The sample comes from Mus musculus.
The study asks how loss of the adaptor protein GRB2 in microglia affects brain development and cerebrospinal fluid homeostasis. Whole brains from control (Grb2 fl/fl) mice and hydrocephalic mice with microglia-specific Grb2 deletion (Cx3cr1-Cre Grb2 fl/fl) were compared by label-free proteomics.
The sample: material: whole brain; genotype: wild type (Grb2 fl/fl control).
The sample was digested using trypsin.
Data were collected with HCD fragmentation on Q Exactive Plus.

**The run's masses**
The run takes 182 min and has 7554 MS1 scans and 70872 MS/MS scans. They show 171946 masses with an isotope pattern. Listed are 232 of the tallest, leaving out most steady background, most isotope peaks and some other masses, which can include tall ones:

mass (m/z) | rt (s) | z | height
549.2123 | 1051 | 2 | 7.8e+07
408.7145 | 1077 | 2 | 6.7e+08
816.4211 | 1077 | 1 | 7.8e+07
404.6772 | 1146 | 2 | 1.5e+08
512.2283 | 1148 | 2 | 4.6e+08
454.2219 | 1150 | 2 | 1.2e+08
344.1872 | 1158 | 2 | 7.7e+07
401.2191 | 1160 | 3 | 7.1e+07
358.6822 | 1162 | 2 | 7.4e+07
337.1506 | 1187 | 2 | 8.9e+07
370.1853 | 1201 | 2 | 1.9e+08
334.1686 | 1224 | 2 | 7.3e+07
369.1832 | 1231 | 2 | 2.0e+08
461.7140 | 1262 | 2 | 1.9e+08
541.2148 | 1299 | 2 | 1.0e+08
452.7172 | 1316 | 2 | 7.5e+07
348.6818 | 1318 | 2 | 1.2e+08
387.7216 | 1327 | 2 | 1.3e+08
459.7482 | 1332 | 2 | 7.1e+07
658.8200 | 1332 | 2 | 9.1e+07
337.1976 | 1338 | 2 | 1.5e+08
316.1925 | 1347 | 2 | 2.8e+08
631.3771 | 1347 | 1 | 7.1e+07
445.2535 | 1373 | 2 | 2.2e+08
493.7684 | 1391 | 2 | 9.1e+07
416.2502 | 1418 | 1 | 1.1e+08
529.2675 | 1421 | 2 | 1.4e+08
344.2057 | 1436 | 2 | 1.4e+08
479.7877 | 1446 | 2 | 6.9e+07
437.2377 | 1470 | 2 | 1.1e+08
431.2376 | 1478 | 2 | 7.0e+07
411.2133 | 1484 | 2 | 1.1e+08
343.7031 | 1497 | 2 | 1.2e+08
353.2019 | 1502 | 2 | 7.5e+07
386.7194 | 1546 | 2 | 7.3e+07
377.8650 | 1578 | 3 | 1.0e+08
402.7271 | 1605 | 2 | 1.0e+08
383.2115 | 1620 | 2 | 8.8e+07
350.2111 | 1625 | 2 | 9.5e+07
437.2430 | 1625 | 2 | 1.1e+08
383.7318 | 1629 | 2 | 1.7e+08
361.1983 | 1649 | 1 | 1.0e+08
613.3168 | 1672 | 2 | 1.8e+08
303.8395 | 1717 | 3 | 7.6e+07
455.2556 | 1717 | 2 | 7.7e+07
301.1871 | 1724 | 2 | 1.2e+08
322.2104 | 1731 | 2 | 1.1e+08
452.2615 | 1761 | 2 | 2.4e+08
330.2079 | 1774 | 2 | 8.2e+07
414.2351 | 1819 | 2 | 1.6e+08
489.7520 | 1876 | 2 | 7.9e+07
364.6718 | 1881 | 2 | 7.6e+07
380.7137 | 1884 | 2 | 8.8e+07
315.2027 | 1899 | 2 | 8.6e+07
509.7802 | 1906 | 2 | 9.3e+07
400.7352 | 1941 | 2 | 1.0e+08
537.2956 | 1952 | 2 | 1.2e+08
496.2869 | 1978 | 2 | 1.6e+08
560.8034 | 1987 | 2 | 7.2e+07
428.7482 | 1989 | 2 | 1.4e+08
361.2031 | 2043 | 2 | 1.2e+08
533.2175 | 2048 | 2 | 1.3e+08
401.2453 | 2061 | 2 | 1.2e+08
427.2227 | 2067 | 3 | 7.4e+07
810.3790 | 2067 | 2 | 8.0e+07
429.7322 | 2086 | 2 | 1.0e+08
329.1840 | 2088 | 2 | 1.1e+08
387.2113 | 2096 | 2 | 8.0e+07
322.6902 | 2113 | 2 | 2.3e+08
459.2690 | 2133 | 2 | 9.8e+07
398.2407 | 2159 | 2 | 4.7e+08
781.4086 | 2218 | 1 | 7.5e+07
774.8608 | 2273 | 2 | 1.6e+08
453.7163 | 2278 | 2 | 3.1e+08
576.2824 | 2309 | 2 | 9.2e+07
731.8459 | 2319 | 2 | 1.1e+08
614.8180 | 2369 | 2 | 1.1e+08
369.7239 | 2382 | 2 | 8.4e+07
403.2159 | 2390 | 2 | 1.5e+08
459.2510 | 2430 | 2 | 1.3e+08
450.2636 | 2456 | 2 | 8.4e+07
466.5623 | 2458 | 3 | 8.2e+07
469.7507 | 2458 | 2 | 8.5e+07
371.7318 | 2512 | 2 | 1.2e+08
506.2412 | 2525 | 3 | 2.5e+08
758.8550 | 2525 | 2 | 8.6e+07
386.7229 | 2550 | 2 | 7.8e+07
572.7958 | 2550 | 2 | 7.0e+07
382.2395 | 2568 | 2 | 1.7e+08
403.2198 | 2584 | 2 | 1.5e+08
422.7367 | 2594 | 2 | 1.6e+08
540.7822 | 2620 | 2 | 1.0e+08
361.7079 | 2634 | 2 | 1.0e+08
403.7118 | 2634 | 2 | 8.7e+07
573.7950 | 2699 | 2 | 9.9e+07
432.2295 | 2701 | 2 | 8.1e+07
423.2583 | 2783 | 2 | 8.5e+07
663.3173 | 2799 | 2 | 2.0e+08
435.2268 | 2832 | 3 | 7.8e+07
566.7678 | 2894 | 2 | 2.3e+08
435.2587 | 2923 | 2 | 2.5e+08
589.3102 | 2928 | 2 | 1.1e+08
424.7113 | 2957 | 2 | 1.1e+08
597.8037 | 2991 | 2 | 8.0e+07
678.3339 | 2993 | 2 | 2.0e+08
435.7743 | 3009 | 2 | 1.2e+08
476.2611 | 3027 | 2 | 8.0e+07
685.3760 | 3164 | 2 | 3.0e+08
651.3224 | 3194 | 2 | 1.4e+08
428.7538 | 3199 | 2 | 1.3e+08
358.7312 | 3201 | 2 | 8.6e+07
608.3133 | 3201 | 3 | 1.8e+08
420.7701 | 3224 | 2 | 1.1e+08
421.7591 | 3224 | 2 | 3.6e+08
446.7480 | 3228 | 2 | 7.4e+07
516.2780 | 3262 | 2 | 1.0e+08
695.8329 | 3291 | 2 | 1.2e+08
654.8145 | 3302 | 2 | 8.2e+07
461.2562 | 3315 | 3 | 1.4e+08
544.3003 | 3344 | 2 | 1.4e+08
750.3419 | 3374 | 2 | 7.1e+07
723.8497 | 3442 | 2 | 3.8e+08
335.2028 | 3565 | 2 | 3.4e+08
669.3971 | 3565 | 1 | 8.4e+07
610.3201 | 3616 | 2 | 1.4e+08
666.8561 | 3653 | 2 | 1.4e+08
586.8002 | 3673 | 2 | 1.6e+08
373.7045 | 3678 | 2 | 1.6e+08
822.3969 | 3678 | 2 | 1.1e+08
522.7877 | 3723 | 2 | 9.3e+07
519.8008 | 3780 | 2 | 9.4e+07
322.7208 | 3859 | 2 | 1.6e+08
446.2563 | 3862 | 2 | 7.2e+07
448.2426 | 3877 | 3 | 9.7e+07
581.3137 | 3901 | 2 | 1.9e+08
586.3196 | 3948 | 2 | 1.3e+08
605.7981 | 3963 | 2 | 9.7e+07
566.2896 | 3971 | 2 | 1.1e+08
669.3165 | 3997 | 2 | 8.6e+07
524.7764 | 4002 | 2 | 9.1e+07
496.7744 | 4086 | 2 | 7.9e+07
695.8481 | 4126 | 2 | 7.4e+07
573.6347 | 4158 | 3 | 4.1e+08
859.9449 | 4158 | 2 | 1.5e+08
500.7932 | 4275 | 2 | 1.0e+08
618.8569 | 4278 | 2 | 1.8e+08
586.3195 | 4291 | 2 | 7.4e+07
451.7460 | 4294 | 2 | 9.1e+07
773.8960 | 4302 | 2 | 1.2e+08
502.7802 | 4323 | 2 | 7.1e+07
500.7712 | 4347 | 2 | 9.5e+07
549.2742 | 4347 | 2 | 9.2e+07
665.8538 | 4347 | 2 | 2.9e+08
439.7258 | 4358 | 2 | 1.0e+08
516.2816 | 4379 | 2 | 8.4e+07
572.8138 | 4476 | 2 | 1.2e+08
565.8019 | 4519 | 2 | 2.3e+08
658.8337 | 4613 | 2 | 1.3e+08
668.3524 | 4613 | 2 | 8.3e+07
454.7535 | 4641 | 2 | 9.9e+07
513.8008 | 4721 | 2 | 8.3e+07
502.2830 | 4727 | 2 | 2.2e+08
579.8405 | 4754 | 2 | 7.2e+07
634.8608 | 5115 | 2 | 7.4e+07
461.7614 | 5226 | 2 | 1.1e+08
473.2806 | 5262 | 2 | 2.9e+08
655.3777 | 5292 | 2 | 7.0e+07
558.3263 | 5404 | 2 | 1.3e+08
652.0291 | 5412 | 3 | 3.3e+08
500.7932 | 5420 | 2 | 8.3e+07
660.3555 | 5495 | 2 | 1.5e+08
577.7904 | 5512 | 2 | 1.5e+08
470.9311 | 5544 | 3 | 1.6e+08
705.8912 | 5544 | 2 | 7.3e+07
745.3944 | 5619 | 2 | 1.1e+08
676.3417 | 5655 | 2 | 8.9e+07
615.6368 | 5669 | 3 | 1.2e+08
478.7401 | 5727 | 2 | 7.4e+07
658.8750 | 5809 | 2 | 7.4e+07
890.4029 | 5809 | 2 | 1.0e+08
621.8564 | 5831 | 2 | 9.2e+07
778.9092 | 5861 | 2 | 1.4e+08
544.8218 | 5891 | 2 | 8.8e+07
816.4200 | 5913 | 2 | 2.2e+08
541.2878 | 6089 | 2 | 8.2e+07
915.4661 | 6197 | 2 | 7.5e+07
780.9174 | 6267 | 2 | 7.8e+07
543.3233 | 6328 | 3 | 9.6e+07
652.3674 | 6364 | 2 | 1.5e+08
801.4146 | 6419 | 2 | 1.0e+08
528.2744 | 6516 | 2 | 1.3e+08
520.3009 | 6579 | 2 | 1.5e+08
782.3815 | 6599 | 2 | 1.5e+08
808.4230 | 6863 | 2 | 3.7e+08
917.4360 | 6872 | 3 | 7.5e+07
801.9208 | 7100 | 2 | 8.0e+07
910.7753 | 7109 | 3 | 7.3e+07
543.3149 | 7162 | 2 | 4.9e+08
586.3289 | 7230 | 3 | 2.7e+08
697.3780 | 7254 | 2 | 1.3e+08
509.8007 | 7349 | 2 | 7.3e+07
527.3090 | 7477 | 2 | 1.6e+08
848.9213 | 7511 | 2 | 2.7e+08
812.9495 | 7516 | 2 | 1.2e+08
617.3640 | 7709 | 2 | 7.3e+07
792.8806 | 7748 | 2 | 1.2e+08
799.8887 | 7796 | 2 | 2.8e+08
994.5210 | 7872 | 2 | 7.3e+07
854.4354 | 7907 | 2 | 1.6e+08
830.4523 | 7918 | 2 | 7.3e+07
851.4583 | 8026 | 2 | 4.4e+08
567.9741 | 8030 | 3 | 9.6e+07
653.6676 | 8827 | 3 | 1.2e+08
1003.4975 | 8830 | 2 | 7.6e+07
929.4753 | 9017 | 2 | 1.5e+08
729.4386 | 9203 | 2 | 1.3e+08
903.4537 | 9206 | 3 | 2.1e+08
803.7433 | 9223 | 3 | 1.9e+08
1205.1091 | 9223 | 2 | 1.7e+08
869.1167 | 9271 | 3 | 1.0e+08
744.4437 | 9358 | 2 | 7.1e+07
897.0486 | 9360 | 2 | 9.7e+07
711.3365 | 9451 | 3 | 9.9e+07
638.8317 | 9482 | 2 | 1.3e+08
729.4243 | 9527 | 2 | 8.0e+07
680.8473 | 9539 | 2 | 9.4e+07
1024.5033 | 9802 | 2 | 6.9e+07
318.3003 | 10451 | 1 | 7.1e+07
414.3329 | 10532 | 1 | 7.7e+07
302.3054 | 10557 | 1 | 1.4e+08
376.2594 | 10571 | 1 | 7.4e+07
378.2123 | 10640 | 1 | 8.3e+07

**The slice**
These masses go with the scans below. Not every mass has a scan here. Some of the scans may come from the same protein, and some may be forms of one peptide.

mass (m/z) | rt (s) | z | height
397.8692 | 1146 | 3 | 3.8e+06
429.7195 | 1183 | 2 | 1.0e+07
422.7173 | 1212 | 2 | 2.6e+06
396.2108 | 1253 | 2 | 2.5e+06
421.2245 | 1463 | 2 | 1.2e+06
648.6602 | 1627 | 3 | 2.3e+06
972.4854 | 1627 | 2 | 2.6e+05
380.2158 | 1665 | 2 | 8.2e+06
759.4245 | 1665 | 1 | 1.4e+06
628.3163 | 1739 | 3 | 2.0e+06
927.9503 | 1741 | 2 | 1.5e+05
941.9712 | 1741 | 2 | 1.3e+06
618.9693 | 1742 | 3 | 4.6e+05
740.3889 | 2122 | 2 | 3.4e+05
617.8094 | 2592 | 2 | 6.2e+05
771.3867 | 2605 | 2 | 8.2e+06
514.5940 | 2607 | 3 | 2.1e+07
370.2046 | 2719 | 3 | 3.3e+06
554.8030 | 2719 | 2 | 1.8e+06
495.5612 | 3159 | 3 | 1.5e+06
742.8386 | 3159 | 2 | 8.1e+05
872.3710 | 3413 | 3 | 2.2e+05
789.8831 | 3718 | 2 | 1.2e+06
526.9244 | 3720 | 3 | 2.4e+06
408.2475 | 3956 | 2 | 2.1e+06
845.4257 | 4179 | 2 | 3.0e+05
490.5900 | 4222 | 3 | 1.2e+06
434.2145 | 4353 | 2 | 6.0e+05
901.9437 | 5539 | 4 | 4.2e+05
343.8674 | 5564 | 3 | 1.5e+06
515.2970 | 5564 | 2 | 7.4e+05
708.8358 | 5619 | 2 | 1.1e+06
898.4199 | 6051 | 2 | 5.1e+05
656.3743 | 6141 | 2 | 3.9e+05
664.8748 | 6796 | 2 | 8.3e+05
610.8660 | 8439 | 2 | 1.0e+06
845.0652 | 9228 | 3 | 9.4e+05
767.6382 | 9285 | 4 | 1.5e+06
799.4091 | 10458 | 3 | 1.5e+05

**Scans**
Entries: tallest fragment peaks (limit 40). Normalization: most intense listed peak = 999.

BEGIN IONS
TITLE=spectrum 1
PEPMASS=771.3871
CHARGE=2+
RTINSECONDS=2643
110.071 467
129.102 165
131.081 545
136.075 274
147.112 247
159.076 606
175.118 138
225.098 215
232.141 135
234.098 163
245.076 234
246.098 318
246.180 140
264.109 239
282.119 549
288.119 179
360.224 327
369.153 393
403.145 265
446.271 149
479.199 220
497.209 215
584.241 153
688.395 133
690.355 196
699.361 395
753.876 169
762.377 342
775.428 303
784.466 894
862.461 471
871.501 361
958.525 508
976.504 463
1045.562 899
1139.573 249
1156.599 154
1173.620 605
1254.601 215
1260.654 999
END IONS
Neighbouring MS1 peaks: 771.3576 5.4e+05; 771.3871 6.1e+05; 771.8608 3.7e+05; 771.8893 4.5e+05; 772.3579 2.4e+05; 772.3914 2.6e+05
Plausible peptides:
1. GSHSQSSSPGALTLGR: very high
Source protein: Synapsin-1 (Syn1, O88935)
Annotation:
y13 1260.654
y11 1045.562
y8 784.466
y12 1173.620
b3 282.119
y10 958.525
immonium H 110.071
y14 2+ 699.361
b4 369.153
y9 871.501
p-H2O 2+ 762.377
b3-H2O 264.109
b5-H2O 479.199
SH internal 225.098
b5 497.209
y14-H2O 2+ 690.355
y12-NH3 1156.599
b6 584.241
y4 446.271
y1 175.118
y2 232.141
Looks chimeric with: SAEDYNSSNTLNVK, charge 2, m/z 771.36; its peaks: y1 147.112, b2 159.076, y2 246.180, b3 288.119, y3 360.224, b4 403.145, y6 688.395, y7 775.428, y8 862.461, y9 976.504, y10 1139.573, y11 1254.601

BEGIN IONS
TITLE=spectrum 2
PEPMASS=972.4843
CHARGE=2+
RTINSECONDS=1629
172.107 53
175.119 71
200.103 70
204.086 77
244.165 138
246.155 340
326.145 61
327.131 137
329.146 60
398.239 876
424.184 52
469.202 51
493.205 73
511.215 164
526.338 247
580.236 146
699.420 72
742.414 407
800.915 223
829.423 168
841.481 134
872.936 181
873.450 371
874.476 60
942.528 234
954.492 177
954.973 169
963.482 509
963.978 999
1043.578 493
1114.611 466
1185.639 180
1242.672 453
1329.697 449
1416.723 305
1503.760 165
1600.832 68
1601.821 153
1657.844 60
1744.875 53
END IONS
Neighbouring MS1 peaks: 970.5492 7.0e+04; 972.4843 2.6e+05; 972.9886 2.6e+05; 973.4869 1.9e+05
Plausible peptides:
1. QASGPSSSGAATTVSEKPGPK: very high
Source protein: CAP-Gly domain-containing linker protein 2 (Clip2, Q9Z0H8)
Annotation:
p-NH3 2+ 963.978
y4 398.239
p-H2O 2+ 963.482
y10 1043.578
y11 1114.611
y13 1242.672
y14 1329.697
y7 742.414
y15 1416.723
y5 526.338
y9 942.528
y17 2+ 800.915
y19 2+ 872.936
y12 1185.639
y18 2+ 829.423
y16 1503.760
b6-NH3 511.215
y2 244.165
b4-NH3 327.131
y8 841.481
b2 200.103
y17 1600.832
b4-H2O 326.145
SGPS internal 329.146
y18 1657.844
y19 1744.875
a2 172.107
b5-NH3 424.184

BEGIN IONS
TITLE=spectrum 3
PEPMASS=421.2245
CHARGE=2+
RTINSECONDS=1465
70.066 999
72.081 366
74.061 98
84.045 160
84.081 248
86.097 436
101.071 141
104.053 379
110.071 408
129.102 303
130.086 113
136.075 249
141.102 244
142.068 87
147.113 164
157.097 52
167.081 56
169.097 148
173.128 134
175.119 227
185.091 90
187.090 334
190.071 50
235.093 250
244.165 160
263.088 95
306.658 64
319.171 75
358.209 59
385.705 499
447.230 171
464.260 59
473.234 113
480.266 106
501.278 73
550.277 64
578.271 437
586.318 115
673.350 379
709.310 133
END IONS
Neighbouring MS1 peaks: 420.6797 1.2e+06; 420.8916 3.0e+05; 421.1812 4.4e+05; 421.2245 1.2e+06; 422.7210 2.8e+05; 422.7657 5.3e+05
Plausible peptides:
1. APSIDNPK: very high
Source protein: Plexin-A1 (Plxna1, P70206)
Annotation:
immonium P 70.066
y7 2+ 385.705
immonium L/I 86.097
y6 673.350
y1-H2O 129.102
immonium K-NH3 84.081
a2 141.102
y1 147.113
y2 244.165
b2 169.097
y5 586.318
y4 473.234
y1-NH3 130.086
PS internal 185.091
y3 358.209
PS-H2O internal 167.081
PS-CO internal 157.097
Looks chimeric with: MMMQSGR, charge 2, m/z 420.68; its peaks: y1 175.119, b2 263.088, y3 319.171, y4 447.230, y5 578.271, y6 709.310

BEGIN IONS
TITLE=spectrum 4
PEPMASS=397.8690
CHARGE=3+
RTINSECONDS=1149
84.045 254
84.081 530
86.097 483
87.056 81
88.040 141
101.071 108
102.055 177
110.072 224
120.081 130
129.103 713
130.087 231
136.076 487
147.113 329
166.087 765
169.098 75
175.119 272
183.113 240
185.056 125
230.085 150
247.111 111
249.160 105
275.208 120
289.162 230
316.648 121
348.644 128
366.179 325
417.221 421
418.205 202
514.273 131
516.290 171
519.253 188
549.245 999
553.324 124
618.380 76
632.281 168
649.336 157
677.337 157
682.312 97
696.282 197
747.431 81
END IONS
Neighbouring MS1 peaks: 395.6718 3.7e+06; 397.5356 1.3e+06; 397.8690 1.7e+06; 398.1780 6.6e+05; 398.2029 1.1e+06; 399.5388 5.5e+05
Plausible peptides: no confident match

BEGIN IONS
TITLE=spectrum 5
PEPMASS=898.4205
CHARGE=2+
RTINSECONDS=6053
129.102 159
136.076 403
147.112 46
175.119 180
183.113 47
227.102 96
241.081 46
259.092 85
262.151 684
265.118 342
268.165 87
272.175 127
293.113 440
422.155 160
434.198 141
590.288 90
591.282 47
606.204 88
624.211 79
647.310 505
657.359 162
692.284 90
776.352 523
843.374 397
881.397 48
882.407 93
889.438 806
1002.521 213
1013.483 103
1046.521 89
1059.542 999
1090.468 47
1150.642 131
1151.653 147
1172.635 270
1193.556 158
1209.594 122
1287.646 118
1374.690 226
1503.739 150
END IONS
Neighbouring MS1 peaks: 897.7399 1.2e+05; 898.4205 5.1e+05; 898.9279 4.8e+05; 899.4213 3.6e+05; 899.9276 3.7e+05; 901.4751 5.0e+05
Plausible peptides:
1. YEESDLGLLEGGVGDSR: very high
Source protein: Actin-histidine N-methyltransferase (Setd3, Q91WC0)
Annotation:
y11 1059.542
y9 889.438
y2 262.151
y8 776.352
y7 647.310
b2 293.113
immonium Y 136.076
a2 265.118
y12 1172.635
y14 1374.690
y10 1002.521
y1 175.119
b3 422.155
y15 1503.739
y4 434.198
y13 1287.646
y6 590.288
b5-H2O 606.204
EE internal 259.092
b5 624.211
EE-H2O internal 241.081

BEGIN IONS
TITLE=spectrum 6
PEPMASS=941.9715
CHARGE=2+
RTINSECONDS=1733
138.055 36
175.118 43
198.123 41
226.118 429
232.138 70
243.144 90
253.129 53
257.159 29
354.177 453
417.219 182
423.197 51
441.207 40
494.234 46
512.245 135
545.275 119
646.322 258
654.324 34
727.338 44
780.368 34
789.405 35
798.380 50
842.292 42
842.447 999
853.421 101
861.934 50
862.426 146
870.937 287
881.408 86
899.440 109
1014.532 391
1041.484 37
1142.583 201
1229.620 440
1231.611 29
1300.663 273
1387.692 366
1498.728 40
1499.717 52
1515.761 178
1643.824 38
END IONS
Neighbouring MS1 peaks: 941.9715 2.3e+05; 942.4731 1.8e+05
Plausible peptides:
1. AAPQQSASQATPVTQGQGR: very high
Source protein: Synapsin-1 (Syn1, O88935)
Annotation:
y8 842.447
PQQ internal 354.177
y12 1229.620
PQ internal 226.118
y10 1014.532
y14 1387.692
y17 2+ 870.937
y13 1300.663
y6 646.322
y11 1142.583
y4 417.219
y15 1515.761
y17-NH3 2+ 862.426
PQQSA internal 512.245
y5 545.275
y2 232.138
y17-H2O 2+ 861.934
y1 175.118
PQ-CO internal 198.123
y15-NH3 1498.728
PQQS internal 441.207
y16 1643.824
b11 1041.484
b7 654.324

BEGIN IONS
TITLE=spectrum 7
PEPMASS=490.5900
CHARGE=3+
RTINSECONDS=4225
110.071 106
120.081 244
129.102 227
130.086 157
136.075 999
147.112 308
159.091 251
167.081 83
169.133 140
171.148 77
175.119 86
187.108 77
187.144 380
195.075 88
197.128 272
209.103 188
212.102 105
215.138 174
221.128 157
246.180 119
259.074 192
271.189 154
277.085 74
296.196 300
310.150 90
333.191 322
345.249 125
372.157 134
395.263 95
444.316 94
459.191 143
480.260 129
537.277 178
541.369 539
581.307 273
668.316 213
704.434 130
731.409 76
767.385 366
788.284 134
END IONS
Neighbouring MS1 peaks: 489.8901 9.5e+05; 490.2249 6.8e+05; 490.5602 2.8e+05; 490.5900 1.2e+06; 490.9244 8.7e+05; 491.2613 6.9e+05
Plausible peptides:
1. EM(+15.99)LSSTTYPVVVK: very high
Source protein: Synapsin-1 (Syn1, O88935)
Annotation:
immonium Y 136.075
y5 541.369
y1 147.112
PVV internal 296.196
y1-H2O 129.102
b2-H2O 259.074
y1-NH3 130.086
y5 2+ 271.189
b4-H2O 459.191
b3-H2O 372.157
y6 704.434
y3 345.249
y2 246.180
PVVV internal 395.263
y4 444.316
b2 277.085
Looks chimeric with: AHTM(+15.99)TDDVTFWK, charge 3, m/z 489.89; its peaks: b2 209.103, b3 310.150, y2 333.191, y3 480.260, y4 581.307, b7 788.284

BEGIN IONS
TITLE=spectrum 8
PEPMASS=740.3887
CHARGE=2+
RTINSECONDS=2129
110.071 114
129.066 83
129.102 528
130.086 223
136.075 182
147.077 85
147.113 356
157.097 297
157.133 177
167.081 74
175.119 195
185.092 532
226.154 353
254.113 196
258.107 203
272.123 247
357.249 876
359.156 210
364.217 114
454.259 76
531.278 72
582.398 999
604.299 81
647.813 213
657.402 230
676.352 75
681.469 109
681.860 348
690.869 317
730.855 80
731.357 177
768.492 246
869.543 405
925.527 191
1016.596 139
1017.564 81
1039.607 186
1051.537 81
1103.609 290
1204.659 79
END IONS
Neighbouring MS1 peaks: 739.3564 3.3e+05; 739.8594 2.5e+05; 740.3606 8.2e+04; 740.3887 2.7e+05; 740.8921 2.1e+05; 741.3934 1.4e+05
Plausible peptides:
1. SSTTSM(+15.99)TSVPKPLK: very high
Source protein: 26S proteasome non-ATPase regulatory subunit 2 (Psmd2, Q8VDM4)
Annotation:
y5 582.398
y3 357.249
y1-H2O 129.102
y8 869.543
y1 147.113
PK internal 226.154
y10 1103.609
y7 768.492
y1-NH3 130.086
b4-H2O 359.156
b3-H2O 258.107
y10-CH4SO 1039.607
y6 681.469
a2 147.077
y11 1204.659

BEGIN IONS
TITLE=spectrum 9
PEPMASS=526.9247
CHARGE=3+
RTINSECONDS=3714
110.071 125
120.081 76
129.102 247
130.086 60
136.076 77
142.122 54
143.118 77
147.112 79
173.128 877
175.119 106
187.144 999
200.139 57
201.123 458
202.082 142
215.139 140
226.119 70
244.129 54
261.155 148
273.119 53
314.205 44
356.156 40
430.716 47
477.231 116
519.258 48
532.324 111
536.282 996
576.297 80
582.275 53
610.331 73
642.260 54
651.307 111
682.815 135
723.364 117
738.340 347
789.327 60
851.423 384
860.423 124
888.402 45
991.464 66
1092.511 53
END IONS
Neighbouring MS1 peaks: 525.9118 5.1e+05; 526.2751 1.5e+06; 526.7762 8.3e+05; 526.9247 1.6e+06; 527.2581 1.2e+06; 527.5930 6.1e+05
Plausible peptides:
1. TLSNATMHFVSENK: very high
Source protein: CYFIP-related Rac1 interactor A (Cyria, Q8BHZ0)
Annotation:
a2 187.144
y1-H2O 129.102
y2 261.155
b2 215.139
y12 2+ 682.815
immonium H 110.071
y7 860.423
y6 723.364
y4 477.231
y5 576.297
y1 147.112
immonium F 120.081
y8 991.464
y1-NH3 130.086
y2-NH3 244.129
SNA internal 273.119
y10 2+ 582.275
y9 1092.511
y7 2+ 430.716
Looks chimeric with: SLLSDPTYR, charge 2, m/z 526.27; its peaks: y1 175.119, b2 201.123, b3 314.205, y4 536.282, y5 651.307, y6 738.340, y7 851.423

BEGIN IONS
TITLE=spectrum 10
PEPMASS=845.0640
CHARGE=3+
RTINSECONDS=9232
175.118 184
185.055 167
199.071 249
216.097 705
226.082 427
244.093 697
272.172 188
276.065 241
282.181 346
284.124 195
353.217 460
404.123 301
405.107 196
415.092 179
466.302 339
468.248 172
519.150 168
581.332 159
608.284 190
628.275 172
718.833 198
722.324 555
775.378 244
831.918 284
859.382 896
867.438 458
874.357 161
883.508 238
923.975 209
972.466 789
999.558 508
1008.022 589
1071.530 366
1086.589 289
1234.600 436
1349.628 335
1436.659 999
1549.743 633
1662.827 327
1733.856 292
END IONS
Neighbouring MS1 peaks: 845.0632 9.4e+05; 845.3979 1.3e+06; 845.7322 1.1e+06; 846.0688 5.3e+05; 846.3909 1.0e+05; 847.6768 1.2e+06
Plausible peptides:
1. NEC(+57.02)DPALALLSDYVLHNSNTMR: very high
Source protein: 26S proteasome non-ATPase regulatory subunit 2 (Psmd2, Q8VDM4)
Annotation:
y12 1436.659
y7 859.382
y8 972.466
a2 216.097
b2 244.093
y13 1549.743
y18 2+ 1008.022
y6 722.324
PALA internal 353.217
y15 2+ 867.438
y10 1234.600
b2-H2O 226.082
y9 1071.530
PAL internal 282.181
PALAL internal 466.302
y11 1349.628
y14 1662.827
b3 404.123
y15 1733.856
y14 2+ 831.918
y13 2+ 775.378
C(+57.02)D internal 276.065
y16 2+ 923.975
y12 2+ 718.833
EC(+57.02)D internal 405.107
DPA internal 284.124
y5 608.284
y1 175.118
b4 519.150

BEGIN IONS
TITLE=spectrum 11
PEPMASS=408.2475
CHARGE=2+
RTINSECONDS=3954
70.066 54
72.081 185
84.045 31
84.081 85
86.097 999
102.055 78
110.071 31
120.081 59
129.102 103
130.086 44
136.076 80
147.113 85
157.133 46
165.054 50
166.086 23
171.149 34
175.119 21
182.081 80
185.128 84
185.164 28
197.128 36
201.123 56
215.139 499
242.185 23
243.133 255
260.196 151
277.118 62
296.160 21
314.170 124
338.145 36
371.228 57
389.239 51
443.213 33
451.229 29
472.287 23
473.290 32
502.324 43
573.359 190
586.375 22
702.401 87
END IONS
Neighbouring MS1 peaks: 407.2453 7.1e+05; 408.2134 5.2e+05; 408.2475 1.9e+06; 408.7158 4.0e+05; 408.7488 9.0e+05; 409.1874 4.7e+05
Plausible peptides:
1. LEALELK: very high
Source protein: Glutathione S-transferase omega-1 (Gsto1, O09131) (or a close relative)
Annotation:
immonium L/I 86.097
a2 215.139
b2 243.133
y5 573.359
y2 260.196
b3 314.170
y1-H2O 129.102
y6 702.401
y1 147.113
immonium K-NH3 84.081
AL internal 185.128
immonium E 102.055
y3-H2O 371.228
y3 389.239
AL-CO internal 157.133
y1-NH3 130.086
y4 502.324
EALE internal 443.213
immonium E-H2O 84.045
y2-H2O 242.185
b3-H2O 296.160

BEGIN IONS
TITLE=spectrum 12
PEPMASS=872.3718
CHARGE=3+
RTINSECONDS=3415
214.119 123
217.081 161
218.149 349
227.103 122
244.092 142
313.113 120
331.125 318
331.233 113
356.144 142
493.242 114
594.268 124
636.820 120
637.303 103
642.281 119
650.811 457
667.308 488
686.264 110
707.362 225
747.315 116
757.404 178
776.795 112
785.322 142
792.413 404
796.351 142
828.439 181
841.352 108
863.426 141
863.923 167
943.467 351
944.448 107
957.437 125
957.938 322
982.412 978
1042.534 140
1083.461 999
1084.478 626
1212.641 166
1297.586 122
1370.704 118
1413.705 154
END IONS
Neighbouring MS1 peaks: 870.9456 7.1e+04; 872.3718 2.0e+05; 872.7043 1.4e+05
Plausible peptides:
1. SENESLSPEESENVTGEESSGSMAK isolated at M+1: high
Source protein: Actin-histidine N-methyltransferase (Setd3, Q91WC0)
Annotation:
y11 1083.461
y10 982.412
y7 667.308
y2 218.149
b3 331.125
b2 217.081
y8 796.351
EN internal 244.092
PEE internal 356.144
NV internal 214.119
PE internal 227.103
b3-H2O 313.113
b7 747.315
y5 493.242
PEESEN internal 686.264

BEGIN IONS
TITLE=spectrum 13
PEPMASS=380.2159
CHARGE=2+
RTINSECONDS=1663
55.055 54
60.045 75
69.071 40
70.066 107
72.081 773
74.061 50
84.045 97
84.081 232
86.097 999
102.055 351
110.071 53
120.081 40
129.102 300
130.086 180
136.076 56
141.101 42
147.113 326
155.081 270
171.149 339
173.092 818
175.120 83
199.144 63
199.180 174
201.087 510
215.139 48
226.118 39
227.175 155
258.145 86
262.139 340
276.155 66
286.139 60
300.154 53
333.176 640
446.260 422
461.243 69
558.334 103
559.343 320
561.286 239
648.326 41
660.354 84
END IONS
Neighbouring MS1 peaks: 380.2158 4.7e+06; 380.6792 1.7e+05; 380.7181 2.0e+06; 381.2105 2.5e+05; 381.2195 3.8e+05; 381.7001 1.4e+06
Plausible peptides:
1. AEIIADK: very high
Source protein: Heterogeneous nuclear ribonucleoprotein A0 (Hnrnpa0, Q9CX86)
Annotation:
immonium L/I 86.097
a2 173.092
y3 333.176
b2 201.087
y4 446.260
immonium E 102.055
y2 262.139
y1 147.113
y5 559.343
y1-H2O 129.102
immonium K-NH3 84.081
y1-NH3 130.086
II-CO internal 199.180
II internal 227.175
immonium E-H2O 84.045
IAD internal 300.154

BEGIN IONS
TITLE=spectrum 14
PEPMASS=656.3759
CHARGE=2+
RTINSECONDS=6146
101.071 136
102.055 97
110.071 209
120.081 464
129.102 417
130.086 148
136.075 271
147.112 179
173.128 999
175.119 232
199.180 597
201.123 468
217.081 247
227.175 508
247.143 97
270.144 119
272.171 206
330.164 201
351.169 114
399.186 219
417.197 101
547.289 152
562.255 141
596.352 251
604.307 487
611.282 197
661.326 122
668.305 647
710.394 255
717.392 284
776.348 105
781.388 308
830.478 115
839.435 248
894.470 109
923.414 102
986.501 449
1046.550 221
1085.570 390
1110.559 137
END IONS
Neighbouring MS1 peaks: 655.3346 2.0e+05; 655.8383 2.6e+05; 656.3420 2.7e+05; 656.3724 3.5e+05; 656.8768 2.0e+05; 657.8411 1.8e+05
Plausible peptides:
1. LIVFENPNIPR: very high
Source protein: Immunoglobulin superfamily member 21 (Igsf21, Q7TNR6)
Annotation:
a2 199.180
b2 227.175
immonium F 120.081
y8 986.501
y9 1085.570
y6 710.394
y5 596.352
y7 839.435
y1 175.119
y2 272.171
immonium E 102.055

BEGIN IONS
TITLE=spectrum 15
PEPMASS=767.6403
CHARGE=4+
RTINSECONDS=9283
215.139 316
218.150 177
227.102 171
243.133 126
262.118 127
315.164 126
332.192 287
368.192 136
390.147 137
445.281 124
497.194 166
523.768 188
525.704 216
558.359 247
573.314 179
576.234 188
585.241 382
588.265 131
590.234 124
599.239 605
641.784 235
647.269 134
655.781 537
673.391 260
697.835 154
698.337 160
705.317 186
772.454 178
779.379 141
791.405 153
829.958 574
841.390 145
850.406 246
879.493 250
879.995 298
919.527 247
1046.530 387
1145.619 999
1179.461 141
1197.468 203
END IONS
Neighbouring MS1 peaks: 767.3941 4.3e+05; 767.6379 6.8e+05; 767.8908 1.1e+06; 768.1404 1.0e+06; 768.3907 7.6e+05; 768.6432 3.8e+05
Plausible peptides:
1. ELASQPDVDGFLVGGASLKPEFVDIINAK, carrying a potassium ion in place of a proton (+37.956 Da) at an undetermined site: low
Source protein: Triosephosphate isomerase (Tpi1, P17751), if the peptide is right
Annotation:
y10 1145.619
y16 2+ 829.958
a2 215.139
y17 2+ M+1 879.995
y3 332.192
y6 673.391
y17 2+ 879.493
y8 919.527
y5 558.359
b11 1197.468
y10 2+ 573.314
y7 772.454
y2 218.150
PE internal 227.102
b11-H2O 1179.461
PEFVD internal 588.265
b2 243.133
y3-NH3 315.164
y4 445.281

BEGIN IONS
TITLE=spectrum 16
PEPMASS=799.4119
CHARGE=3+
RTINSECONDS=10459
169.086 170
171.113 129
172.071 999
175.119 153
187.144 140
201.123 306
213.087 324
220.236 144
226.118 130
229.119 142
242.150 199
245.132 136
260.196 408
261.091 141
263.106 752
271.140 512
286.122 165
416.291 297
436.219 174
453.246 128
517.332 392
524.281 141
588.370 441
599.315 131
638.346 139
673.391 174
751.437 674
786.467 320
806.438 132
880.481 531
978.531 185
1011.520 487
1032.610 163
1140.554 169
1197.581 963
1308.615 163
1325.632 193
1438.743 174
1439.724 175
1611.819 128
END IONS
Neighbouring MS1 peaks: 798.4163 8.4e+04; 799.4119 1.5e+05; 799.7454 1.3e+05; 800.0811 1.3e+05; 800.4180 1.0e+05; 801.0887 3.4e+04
Plausible peptides:
1. GNVASLIMTALQGEMEYATGVLK: very high
Source protein: Plexin-A1 (Plxna1, P70206)
Annotation:
b2 172.071
y11 1197.581
y7 751.437
y8 880.481
b3 271.140
y9 1011.520
y6 588.370
y2 260.196
y5 517.332
SL internal 201.123
y4 416.291
LQ internal 242.150
y12 1325.632
y13 1438.743
y10 1140.554
y12-NH3 1308.615
b6-H2O 524.281
EM internal 261.091
b7-NH3 638.346
IM internal 245.132
VA internal 171.113

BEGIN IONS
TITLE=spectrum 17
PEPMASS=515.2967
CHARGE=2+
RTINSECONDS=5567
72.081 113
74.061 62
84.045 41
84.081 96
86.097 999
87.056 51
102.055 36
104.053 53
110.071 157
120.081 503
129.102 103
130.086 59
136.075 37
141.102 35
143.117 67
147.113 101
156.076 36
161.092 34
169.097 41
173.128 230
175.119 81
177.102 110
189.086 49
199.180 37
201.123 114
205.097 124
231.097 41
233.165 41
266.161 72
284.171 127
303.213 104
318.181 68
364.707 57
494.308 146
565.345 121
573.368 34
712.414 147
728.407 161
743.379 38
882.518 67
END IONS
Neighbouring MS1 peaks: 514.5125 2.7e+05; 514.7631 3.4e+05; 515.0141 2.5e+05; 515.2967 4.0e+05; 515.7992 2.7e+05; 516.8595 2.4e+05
Plausible peptides:
1. FGLFAPIHK: very high
Source protein: CAP-Gly domain-containing linker protein 2 (Clip2, Q9Z0H8)
Annotation:
immonium L/I 86.097
immonium F 120.081
b7-H2O 728.407
immonium H 110.071
y6 712.414
y4 494.308
y2 284.171
b2 205.097
y5 565.345
a2 177.102
y1-H2O 129.102
y1 147.113
immonium K-NH3 84.081
y2-H2O 266.161
b3 318.181
y8 882.518
y1-NH3 130.086
AP internal 169.097
AP-CO internal 141.102

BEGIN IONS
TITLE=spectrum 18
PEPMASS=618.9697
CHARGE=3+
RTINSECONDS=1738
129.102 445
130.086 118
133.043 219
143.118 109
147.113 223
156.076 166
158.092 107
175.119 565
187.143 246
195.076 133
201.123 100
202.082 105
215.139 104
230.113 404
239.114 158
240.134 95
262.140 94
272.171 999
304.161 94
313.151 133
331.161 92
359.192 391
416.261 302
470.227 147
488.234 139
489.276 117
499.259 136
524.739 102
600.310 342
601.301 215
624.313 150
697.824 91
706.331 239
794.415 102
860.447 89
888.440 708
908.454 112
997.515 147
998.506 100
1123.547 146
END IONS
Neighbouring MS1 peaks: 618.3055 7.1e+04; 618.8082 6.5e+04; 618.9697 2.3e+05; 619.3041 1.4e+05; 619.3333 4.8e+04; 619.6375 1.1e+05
Plausible peptides:
1. TQTISNSGSANGIHQPDK: very high
Source protein: CAP-Gly domain-containing linker protein 2 (Clip2, Q9Z0H8)
Annotation:
y1-H2O 129.102
b2 230.113
y3 359.192
y14 2+ 706.331
y1 147.113
y5 624.313
y4-NH3 470.227
y11 1123.547
b3-H2O 313.151
y1-NH3 130.086
y8 908.454
y7 794.415
y2 262.140
b3 331.161
y14-NH3 2+ 697.824

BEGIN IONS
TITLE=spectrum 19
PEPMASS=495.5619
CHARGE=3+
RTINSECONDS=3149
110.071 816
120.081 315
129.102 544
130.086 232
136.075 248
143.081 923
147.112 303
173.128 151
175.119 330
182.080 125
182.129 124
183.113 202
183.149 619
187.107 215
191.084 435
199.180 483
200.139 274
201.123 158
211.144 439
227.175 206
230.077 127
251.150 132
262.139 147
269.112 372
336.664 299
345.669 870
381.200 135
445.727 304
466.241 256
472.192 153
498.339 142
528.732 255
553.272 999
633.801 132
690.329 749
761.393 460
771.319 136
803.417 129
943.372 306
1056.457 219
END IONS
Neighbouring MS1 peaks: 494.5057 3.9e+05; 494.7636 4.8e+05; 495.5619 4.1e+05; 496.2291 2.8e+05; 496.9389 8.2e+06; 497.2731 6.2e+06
Plausible peptides:
1. SMPLIGDHQDEDK: very high
Source protein: Synapsin-1 (Syn1, O88935)
Annotation:
immonium H 110.071
y1-H2O 129.102
a2 191.084
y8 943.372
y1 147.112
y9 2+ 528.732
y1-NH3 130.086
y9 1056.457
y8 2+ 472.192
y2 262.139
y6 771.319
y11 2+ 633.801

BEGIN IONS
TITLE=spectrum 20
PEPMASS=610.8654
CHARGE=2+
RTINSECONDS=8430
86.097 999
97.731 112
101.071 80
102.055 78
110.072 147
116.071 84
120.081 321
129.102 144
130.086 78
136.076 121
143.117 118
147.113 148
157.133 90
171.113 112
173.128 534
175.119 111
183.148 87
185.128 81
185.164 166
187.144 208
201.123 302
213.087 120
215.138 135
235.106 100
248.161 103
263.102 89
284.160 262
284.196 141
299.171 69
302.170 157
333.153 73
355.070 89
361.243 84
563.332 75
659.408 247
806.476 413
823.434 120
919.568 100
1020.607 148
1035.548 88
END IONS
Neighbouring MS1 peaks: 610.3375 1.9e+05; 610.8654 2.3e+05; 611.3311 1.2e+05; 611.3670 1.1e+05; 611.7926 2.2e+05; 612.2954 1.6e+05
Plausible peptides:
1. SLTLFGQLLTK: very high
Source protein: Plexin-A1 (Plxna1, P70206)
Annotation:
immonium L/I 86.097
a2 173.128
y7 806.476
immonium F 120.081
b2 201.123
b3-H2O 284.160
y6 659.408
LT-CO internal 187.144
b3 302.170
y1 147.113
y9 1020.607
y1-H2O 129.102
LT internal 215.138
y2 248.161
y8 919.568
y3 361.243
immonium Q 101.071
y1-NH3 130.086
FGQ internal 333.153
GQL internal 299.171

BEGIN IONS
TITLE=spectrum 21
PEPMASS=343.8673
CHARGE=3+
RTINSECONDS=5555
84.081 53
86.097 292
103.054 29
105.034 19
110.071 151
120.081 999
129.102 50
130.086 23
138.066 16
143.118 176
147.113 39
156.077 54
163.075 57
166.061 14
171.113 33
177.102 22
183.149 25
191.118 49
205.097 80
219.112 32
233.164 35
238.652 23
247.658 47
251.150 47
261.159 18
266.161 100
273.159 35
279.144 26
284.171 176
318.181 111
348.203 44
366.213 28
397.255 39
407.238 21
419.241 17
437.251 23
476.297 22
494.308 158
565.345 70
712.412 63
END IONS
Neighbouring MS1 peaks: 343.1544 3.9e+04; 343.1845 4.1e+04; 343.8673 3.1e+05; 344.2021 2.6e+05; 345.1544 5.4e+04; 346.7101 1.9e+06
Same neutral mass as scan 17, in a different charge state and at about the same time. The peaks in common include scan 17's b2, b3, y1, y2, y4, y5 and y6.
Plausible peptides:
1. FGLFAPIHK: very high
Source protein: CAP-Gly domain-containing linker protein 2 (Clip2, Q9Z0H8)
Annotation:
immonium F 120.081
immonium L/I 86.097
GL-CO internal 143.118
y2 284.171
y4 494.308
immonium H 110.071
b3 318.181
y2-H2O 266.161
b2 205.097
y5 565.345
y6 712.412
immonium K-NH3 84.081
y1-H2O 129.102
FA-CO internal 191.118
IH internal 251.150
y4 2+ 247.658
PIH internal 348.203
y3 397.255
y1 147.113
LF-CO internal 233.164
GL internal 171.113
FA internal 219.112
y1-NH3 130.086
y4-H2O 476.297
a2 177.102
LF internal 261.159
APIH internal 419.241

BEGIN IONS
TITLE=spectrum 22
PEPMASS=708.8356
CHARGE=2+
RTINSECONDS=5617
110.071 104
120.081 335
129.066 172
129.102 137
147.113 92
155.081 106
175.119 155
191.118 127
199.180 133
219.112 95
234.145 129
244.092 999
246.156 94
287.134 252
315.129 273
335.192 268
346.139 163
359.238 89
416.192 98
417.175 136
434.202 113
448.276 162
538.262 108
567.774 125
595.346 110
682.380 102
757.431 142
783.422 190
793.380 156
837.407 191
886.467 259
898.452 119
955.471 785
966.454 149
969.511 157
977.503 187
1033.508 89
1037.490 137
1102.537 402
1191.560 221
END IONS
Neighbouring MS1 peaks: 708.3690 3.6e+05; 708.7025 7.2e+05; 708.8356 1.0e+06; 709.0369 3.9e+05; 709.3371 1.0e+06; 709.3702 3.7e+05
Plausible peptides:
1. AGDAFGDTSFLTSK: very high
Source protein: Cdc42 effector protein 4 (Cdc42ep4, Q9JM96)
Annotation:
b3 244.092
y9 955.471
y10 1102.537
immonium F 120.081
b4 315.129
y3 335.192
a4 287.134
y7 783.422
b2 129.066
y4 448.276
y1-H2O 129.102
y2 234.145
AF-CO internal 191.118
y8 898.452
y5 595.346
y6 682.380
AF internal 219.112
y1 147.113
Looks chimeric with: ILGPAESDEFLAR, charge 2, m/z 709.37; its peaks: y1 175.119, y2 246.156, y3 359.238, y7 837.407, y8 966.454, y9 1037.490, y11 1191.560

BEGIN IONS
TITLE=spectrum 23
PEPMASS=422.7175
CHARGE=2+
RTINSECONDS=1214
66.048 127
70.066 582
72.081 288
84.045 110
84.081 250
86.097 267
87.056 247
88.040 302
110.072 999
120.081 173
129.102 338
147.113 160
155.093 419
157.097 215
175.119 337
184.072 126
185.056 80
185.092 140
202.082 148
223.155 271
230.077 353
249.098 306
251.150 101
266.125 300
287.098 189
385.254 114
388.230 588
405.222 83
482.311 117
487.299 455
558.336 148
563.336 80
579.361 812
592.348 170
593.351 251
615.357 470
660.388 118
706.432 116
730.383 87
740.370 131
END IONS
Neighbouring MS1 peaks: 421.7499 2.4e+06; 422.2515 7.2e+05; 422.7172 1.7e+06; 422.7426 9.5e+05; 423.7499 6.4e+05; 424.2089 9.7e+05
Plausible peptides:
1. NDGAVGGVR: very high
Source protein: CAP-Gly domain-containing linker protein 2 (Clip2, Q9Z0H8)
Annotation:
y4 388.230
y7 615.357
y5 487.299
b2 230.077
y1 175.119
immonium D 88.040
immonium V 72.081
a1 87.056
b3 287.098
a2 202.082
y6 558.336
y8 730.383

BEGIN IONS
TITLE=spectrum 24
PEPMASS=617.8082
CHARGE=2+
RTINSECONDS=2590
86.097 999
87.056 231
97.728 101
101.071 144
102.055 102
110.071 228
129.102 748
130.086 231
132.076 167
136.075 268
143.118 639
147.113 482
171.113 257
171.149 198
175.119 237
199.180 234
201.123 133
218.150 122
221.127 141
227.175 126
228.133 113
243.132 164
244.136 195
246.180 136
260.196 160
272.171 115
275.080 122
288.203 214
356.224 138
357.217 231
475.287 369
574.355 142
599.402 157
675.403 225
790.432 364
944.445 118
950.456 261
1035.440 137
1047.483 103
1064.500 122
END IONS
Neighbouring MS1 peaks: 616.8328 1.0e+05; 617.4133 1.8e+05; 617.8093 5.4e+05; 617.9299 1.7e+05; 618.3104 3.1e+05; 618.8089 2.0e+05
Plausible peptides:
1. GLNC(+57.02)DTVTQVK: very high
Source protein: Plexin-A1 (Plxna1, P70206)
Annotation:
immonium L/I 86.097
y1-H2O 129.102
a2 143.118
y1 147.113
y4 475.287
y7 790.432
y8 950.456
b2 171.113
immonium N 87.056
y1-NH3 130.086
y3-NH3 357.217
y6 675.403
immonium Q 101.071
y5 574.355
y2 246.180
TV internal 201.123
y9 1064.500
NC(+57.02) internal 275.080
LN internal 228.133
y9-NH3 1047.483

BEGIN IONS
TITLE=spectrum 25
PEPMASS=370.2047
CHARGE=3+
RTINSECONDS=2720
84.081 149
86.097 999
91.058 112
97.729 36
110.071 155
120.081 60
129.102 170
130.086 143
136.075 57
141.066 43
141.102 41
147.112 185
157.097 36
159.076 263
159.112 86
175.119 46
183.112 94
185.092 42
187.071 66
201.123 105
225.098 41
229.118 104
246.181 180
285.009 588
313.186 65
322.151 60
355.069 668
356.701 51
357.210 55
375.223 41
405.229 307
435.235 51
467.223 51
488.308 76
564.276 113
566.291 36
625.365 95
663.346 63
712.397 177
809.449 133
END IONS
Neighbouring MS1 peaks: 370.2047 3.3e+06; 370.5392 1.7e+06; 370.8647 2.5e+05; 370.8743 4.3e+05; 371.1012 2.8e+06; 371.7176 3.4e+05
Plausible peptides:
1. LDAPSHIEVK: very high
Source protein: Tenascin (Tnc, Q80YX1)
Annotation:
immonium L/I 86.097
y7 2+ 405.229
DA-CO internal 159.076
y1 147.112
y2 246.181
y6 712.397
y1-H2O 129.102
immonium H 110.071
immonium K-NH3 84.081
y1-NH3 130.086
y7 809.449
PSHIE internal 564.276
a2 201.123
b2 229.118
y5 625.365
y4 488.308
DA internal 187.071
y5 2+ 313.186
PSHIEV internal 663.346
PSH internal 322.151
y3-H2O 357.210
PSHI internal 435.235
SHIE internal 467.223
y6 2+ 356.701
PS internal 185.092
y3 375.223
SH internal 225.098
PS-CO internal 157.097

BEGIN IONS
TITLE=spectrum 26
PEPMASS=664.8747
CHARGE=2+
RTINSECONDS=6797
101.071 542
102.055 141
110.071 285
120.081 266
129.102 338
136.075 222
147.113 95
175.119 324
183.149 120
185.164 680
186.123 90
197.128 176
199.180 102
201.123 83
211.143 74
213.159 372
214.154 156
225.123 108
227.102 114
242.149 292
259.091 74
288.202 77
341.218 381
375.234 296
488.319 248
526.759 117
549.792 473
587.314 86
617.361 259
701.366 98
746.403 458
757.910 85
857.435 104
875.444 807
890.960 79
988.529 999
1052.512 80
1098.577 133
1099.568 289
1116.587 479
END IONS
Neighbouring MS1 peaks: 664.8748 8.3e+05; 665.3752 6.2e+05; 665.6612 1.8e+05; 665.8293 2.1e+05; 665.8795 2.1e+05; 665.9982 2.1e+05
Plausible peptides:
1. VLQLEEELSLR: very high
Source protein: CAP-Gly domain-containing linker protein 2 (Clip2, Q9Z0H8)
Annotation:
y8 988.529
y7 875.444
a2 185.164
immonium Q 101.071
y9 1116.587
y9-H2O 2+ 549.792
y6 746.403
b3 341.218
b2 213.159
y1 175.119
y3 375.234
LQ internal 242.149
y9-NH3 1099.568
y5 617.361
y4 488.319
LQ-CO internal 214.154
immonium E 102.055
y9-H2O 1098.577
y7-H2O 857.435
LS internal 201.123
y2 288.202
EE internal 259.091

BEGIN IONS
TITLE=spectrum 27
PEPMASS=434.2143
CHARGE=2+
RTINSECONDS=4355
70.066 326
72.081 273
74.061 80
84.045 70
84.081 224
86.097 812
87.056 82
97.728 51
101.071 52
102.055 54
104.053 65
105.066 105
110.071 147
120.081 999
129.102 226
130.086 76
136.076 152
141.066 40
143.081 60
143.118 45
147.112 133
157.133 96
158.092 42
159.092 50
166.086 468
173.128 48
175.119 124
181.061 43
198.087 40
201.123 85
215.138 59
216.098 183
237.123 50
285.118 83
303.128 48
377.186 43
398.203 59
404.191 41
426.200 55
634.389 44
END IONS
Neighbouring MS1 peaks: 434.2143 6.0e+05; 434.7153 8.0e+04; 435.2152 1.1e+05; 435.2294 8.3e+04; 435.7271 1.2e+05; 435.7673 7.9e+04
Plausible peptides:
1. SQSLTNAF: high
Source protein: Synapsin-1 (Syn1, O88935) (or a close relative)
Annotation:
immonium F 120.081
immonium L/I 86.097
y1 166.086
b2 216.098
SL internal 201.123
b3-H2O 285.118
immonium N 87.056
immonium T 74.061
immonium Q-NH3 84.045
LT internal 215.138
b4-H2O 398.203
immonium Q 101.071
y2 237.123
SL-CO internal 173.128
b3 303.128
b2-H2O 198.087

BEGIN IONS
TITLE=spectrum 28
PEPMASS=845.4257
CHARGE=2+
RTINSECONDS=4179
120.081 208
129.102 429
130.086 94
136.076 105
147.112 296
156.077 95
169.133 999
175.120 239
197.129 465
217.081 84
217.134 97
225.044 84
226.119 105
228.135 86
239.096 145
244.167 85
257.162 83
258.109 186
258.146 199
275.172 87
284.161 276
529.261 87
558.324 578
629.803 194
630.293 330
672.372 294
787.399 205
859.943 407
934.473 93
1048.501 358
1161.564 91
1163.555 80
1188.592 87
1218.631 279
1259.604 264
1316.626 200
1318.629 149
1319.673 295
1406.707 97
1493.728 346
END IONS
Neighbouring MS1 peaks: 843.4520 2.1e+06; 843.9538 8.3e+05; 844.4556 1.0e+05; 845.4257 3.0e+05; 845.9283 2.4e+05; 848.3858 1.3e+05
Plausible peptides:
1. PVSSTGINFDNPSVQK: very high
Source protein: Nuclear receptor coactivator 5 (Ncoa5, Q91W39)
Annotation:
a2 169.133
y5 558.324
b2 197.129
y1-H2O 129.102
y9 1048.501
y14 1493.728
y1 147.112
y12 1319.673
y6 672.372
y11 1218.631
b3 284.161
immonium F 120.081
y7 787.399
b13 1316.626
y2-NH3 258.146
y13 1406.707
y1-NH3 130.086
y8 934.473
y2 275.172
b6 529.261
IN internal 228.135
y2-H2O 257.162

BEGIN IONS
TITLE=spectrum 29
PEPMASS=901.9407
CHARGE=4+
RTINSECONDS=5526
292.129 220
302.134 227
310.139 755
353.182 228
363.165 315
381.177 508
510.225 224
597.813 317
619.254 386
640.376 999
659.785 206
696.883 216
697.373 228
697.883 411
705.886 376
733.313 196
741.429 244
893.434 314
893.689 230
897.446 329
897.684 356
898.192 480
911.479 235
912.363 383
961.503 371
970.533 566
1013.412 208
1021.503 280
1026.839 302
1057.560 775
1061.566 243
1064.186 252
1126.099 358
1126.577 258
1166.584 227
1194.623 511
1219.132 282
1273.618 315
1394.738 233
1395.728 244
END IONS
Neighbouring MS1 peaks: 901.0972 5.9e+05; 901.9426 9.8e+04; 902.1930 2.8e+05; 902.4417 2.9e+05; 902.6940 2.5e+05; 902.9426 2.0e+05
Plausible peptides:
1. QPTAEGSGSDTHSVESLTAQNLSLHSGTATPPLTGR: high
Source protein: CAP-Gly domain-containing linker protein 2 (Clip2, Q9Z0H8)
Annotation:
y6 640.376
y11 1057.560
b3-NH3 310.139
y10 970.533
y12 1194.623
b4-NH3 381.177
y14 2+ 697.883
b13-H2O 2+ 619.254
b10-H2O 912.363
y19 2+ 961.503
y22 2+ 1126.099
p-NH3 4+ 897.684
p-H2O 4+ 897.446
y12 2+ 597.813
y31 3+ 1026.839
y24 2+ 1219.132
y7 741.429
y27 2+ 1395.728
y21 2+ 1061.566
y14 1394.738
TAE internal 302.134
b5-NH3 510.225
b11-H2O 1013.412
b15-H2O 2+ 733.313

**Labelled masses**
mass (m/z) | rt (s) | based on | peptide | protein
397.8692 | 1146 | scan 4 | unknown | -
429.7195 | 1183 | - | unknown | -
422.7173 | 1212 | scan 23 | NDGAVGGVR | Clip2
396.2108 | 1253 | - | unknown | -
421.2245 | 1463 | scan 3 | APSIDNPK | Plxna1
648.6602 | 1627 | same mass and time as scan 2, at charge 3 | QASGPSSSGAATTVSEKPGPK | Clip2
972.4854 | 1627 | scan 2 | QASGPSSSGAATTVSEKPGPK | Clip2
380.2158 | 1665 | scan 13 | AEIIADK | Hnrnpa0
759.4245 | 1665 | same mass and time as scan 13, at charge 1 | AEIIADK | Hnrnpa0
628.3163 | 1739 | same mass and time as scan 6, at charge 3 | AAPQQSASQATPVTQGQGR | Syn1
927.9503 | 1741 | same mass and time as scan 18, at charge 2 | TQTISNSGSANGIHQPDK | Clip2
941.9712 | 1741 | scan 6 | AAPQQSASQATPVTQGQGR | Syn1
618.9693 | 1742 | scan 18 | TQTISNSGSANGIHQPDK | Clip2
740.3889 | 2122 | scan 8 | SSTTSM(+15.99)TSVPKPLK | Psmd2
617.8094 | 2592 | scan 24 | GLNC(+57.02)DTVTQVK | Plxna1
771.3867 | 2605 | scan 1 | GSHSQSSSPGALTLGR | Syn1
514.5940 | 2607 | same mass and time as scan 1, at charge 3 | GSHSQSSSPGALTLGR | Syn1
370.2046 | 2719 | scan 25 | LDAPSHIEVK | Tnc
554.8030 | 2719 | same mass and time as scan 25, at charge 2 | LDAPSHIEVK | Tnc
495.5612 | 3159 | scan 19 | SMPLIGDHQDEDK | Syn1
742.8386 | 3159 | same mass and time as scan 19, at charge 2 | SMPLIGDHQDEDK | Syn1
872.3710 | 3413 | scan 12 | SENESLSPEESENVTGEESSGSMAK isolated at M+1 | Setd3
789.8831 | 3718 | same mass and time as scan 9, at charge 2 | TLSNATMHFVSENK | Cyria
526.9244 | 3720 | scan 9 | TLSNATMHFVSENK | Cyria
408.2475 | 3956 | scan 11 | LEALELK | Gsto1 (or a close relative)
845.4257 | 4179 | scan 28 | PVSSTGINFDNPSVQK | Ncoa5
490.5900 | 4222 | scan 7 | EM(+15.99)LSSTTYPVVVK | Syn1
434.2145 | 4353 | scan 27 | SQSLTNAF | Syn1 (or a close relative)
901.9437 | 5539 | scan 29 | QPTAEGSGSDTHSVESLTAQNLSLHSGTATPPLTGR | Clip2
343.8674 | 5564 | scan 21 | FGLFAPIHK | Clip2
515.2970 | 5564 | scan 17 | FGLFAPIHK | Clip2
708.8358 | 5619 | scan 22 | AGDAFGDTSFLTSK | Cdc42ep4
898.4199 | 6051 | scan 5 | YEESDLGLLEGGVGDSR | Setd3
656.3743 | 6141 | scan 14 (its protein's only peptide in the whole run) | LIVFENPNIPR | Igsf21 (rests on one peptide)
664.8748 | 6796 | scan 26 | VLQLEEELSLR | Clip2
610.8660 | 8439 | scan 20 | SLTLFGQLLTK | Plxna1
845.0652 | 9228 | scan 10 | NEC(+57.02)DPALALLSDYVLHNSNTMR | Psmd2
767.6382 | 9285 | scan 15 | ELASQPDVDGFLVGGASLKPEFVDIINAK with a potassium ion in place of a proton (+37.956 Da) (unlocalised) (only a guess) | Tpi1, if the peptide is right
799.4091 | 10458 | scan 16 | GNVASLIMTALQGEMEYATGVLK | Plxna1

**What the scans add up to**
- Scans 1, 6, 7, 19 and 27: 5 peptides of Synapsin-1 (Syn1, O88935). These scans cover residues 257-269, 391-403, 431-446, 513-531 and 664-671 of its 706 residues. 1 of the peptides could also come from a close relative.
- Scans 2, 17, 18, 21, 23, 26 and 29: 6 peptides of CAP-Gly domain-containing linker protein 2 (Clip2, Q9Z0H8). These scans cover residues 48-68, 121-129, 149-184, 277-285, 506-516 and 1022-1039 of its 1047 residues.
- Scans 3, 16, 20 and 24: 4 peptides of Plexin-A1 (Plxna1, P70206). These scans cover residues 1104-1111, 1352-1362, 1385-1407 and 1520-1530 of its 1894 residues.
- Scans 5 and 12: 2 peptides of Actin-histidine N-methyltransferase (Setd3, Q91WC0). These scans cover residues 502-518 and 565-589 of its 594 residues.
- Scans 8 and 10: 2 peptides of 26S proteasome non-ATPase regulatory subunit 2 (Psmd2, Q8VDM4). These scans cover residues 84-97 and 457-478 of its 908 residues.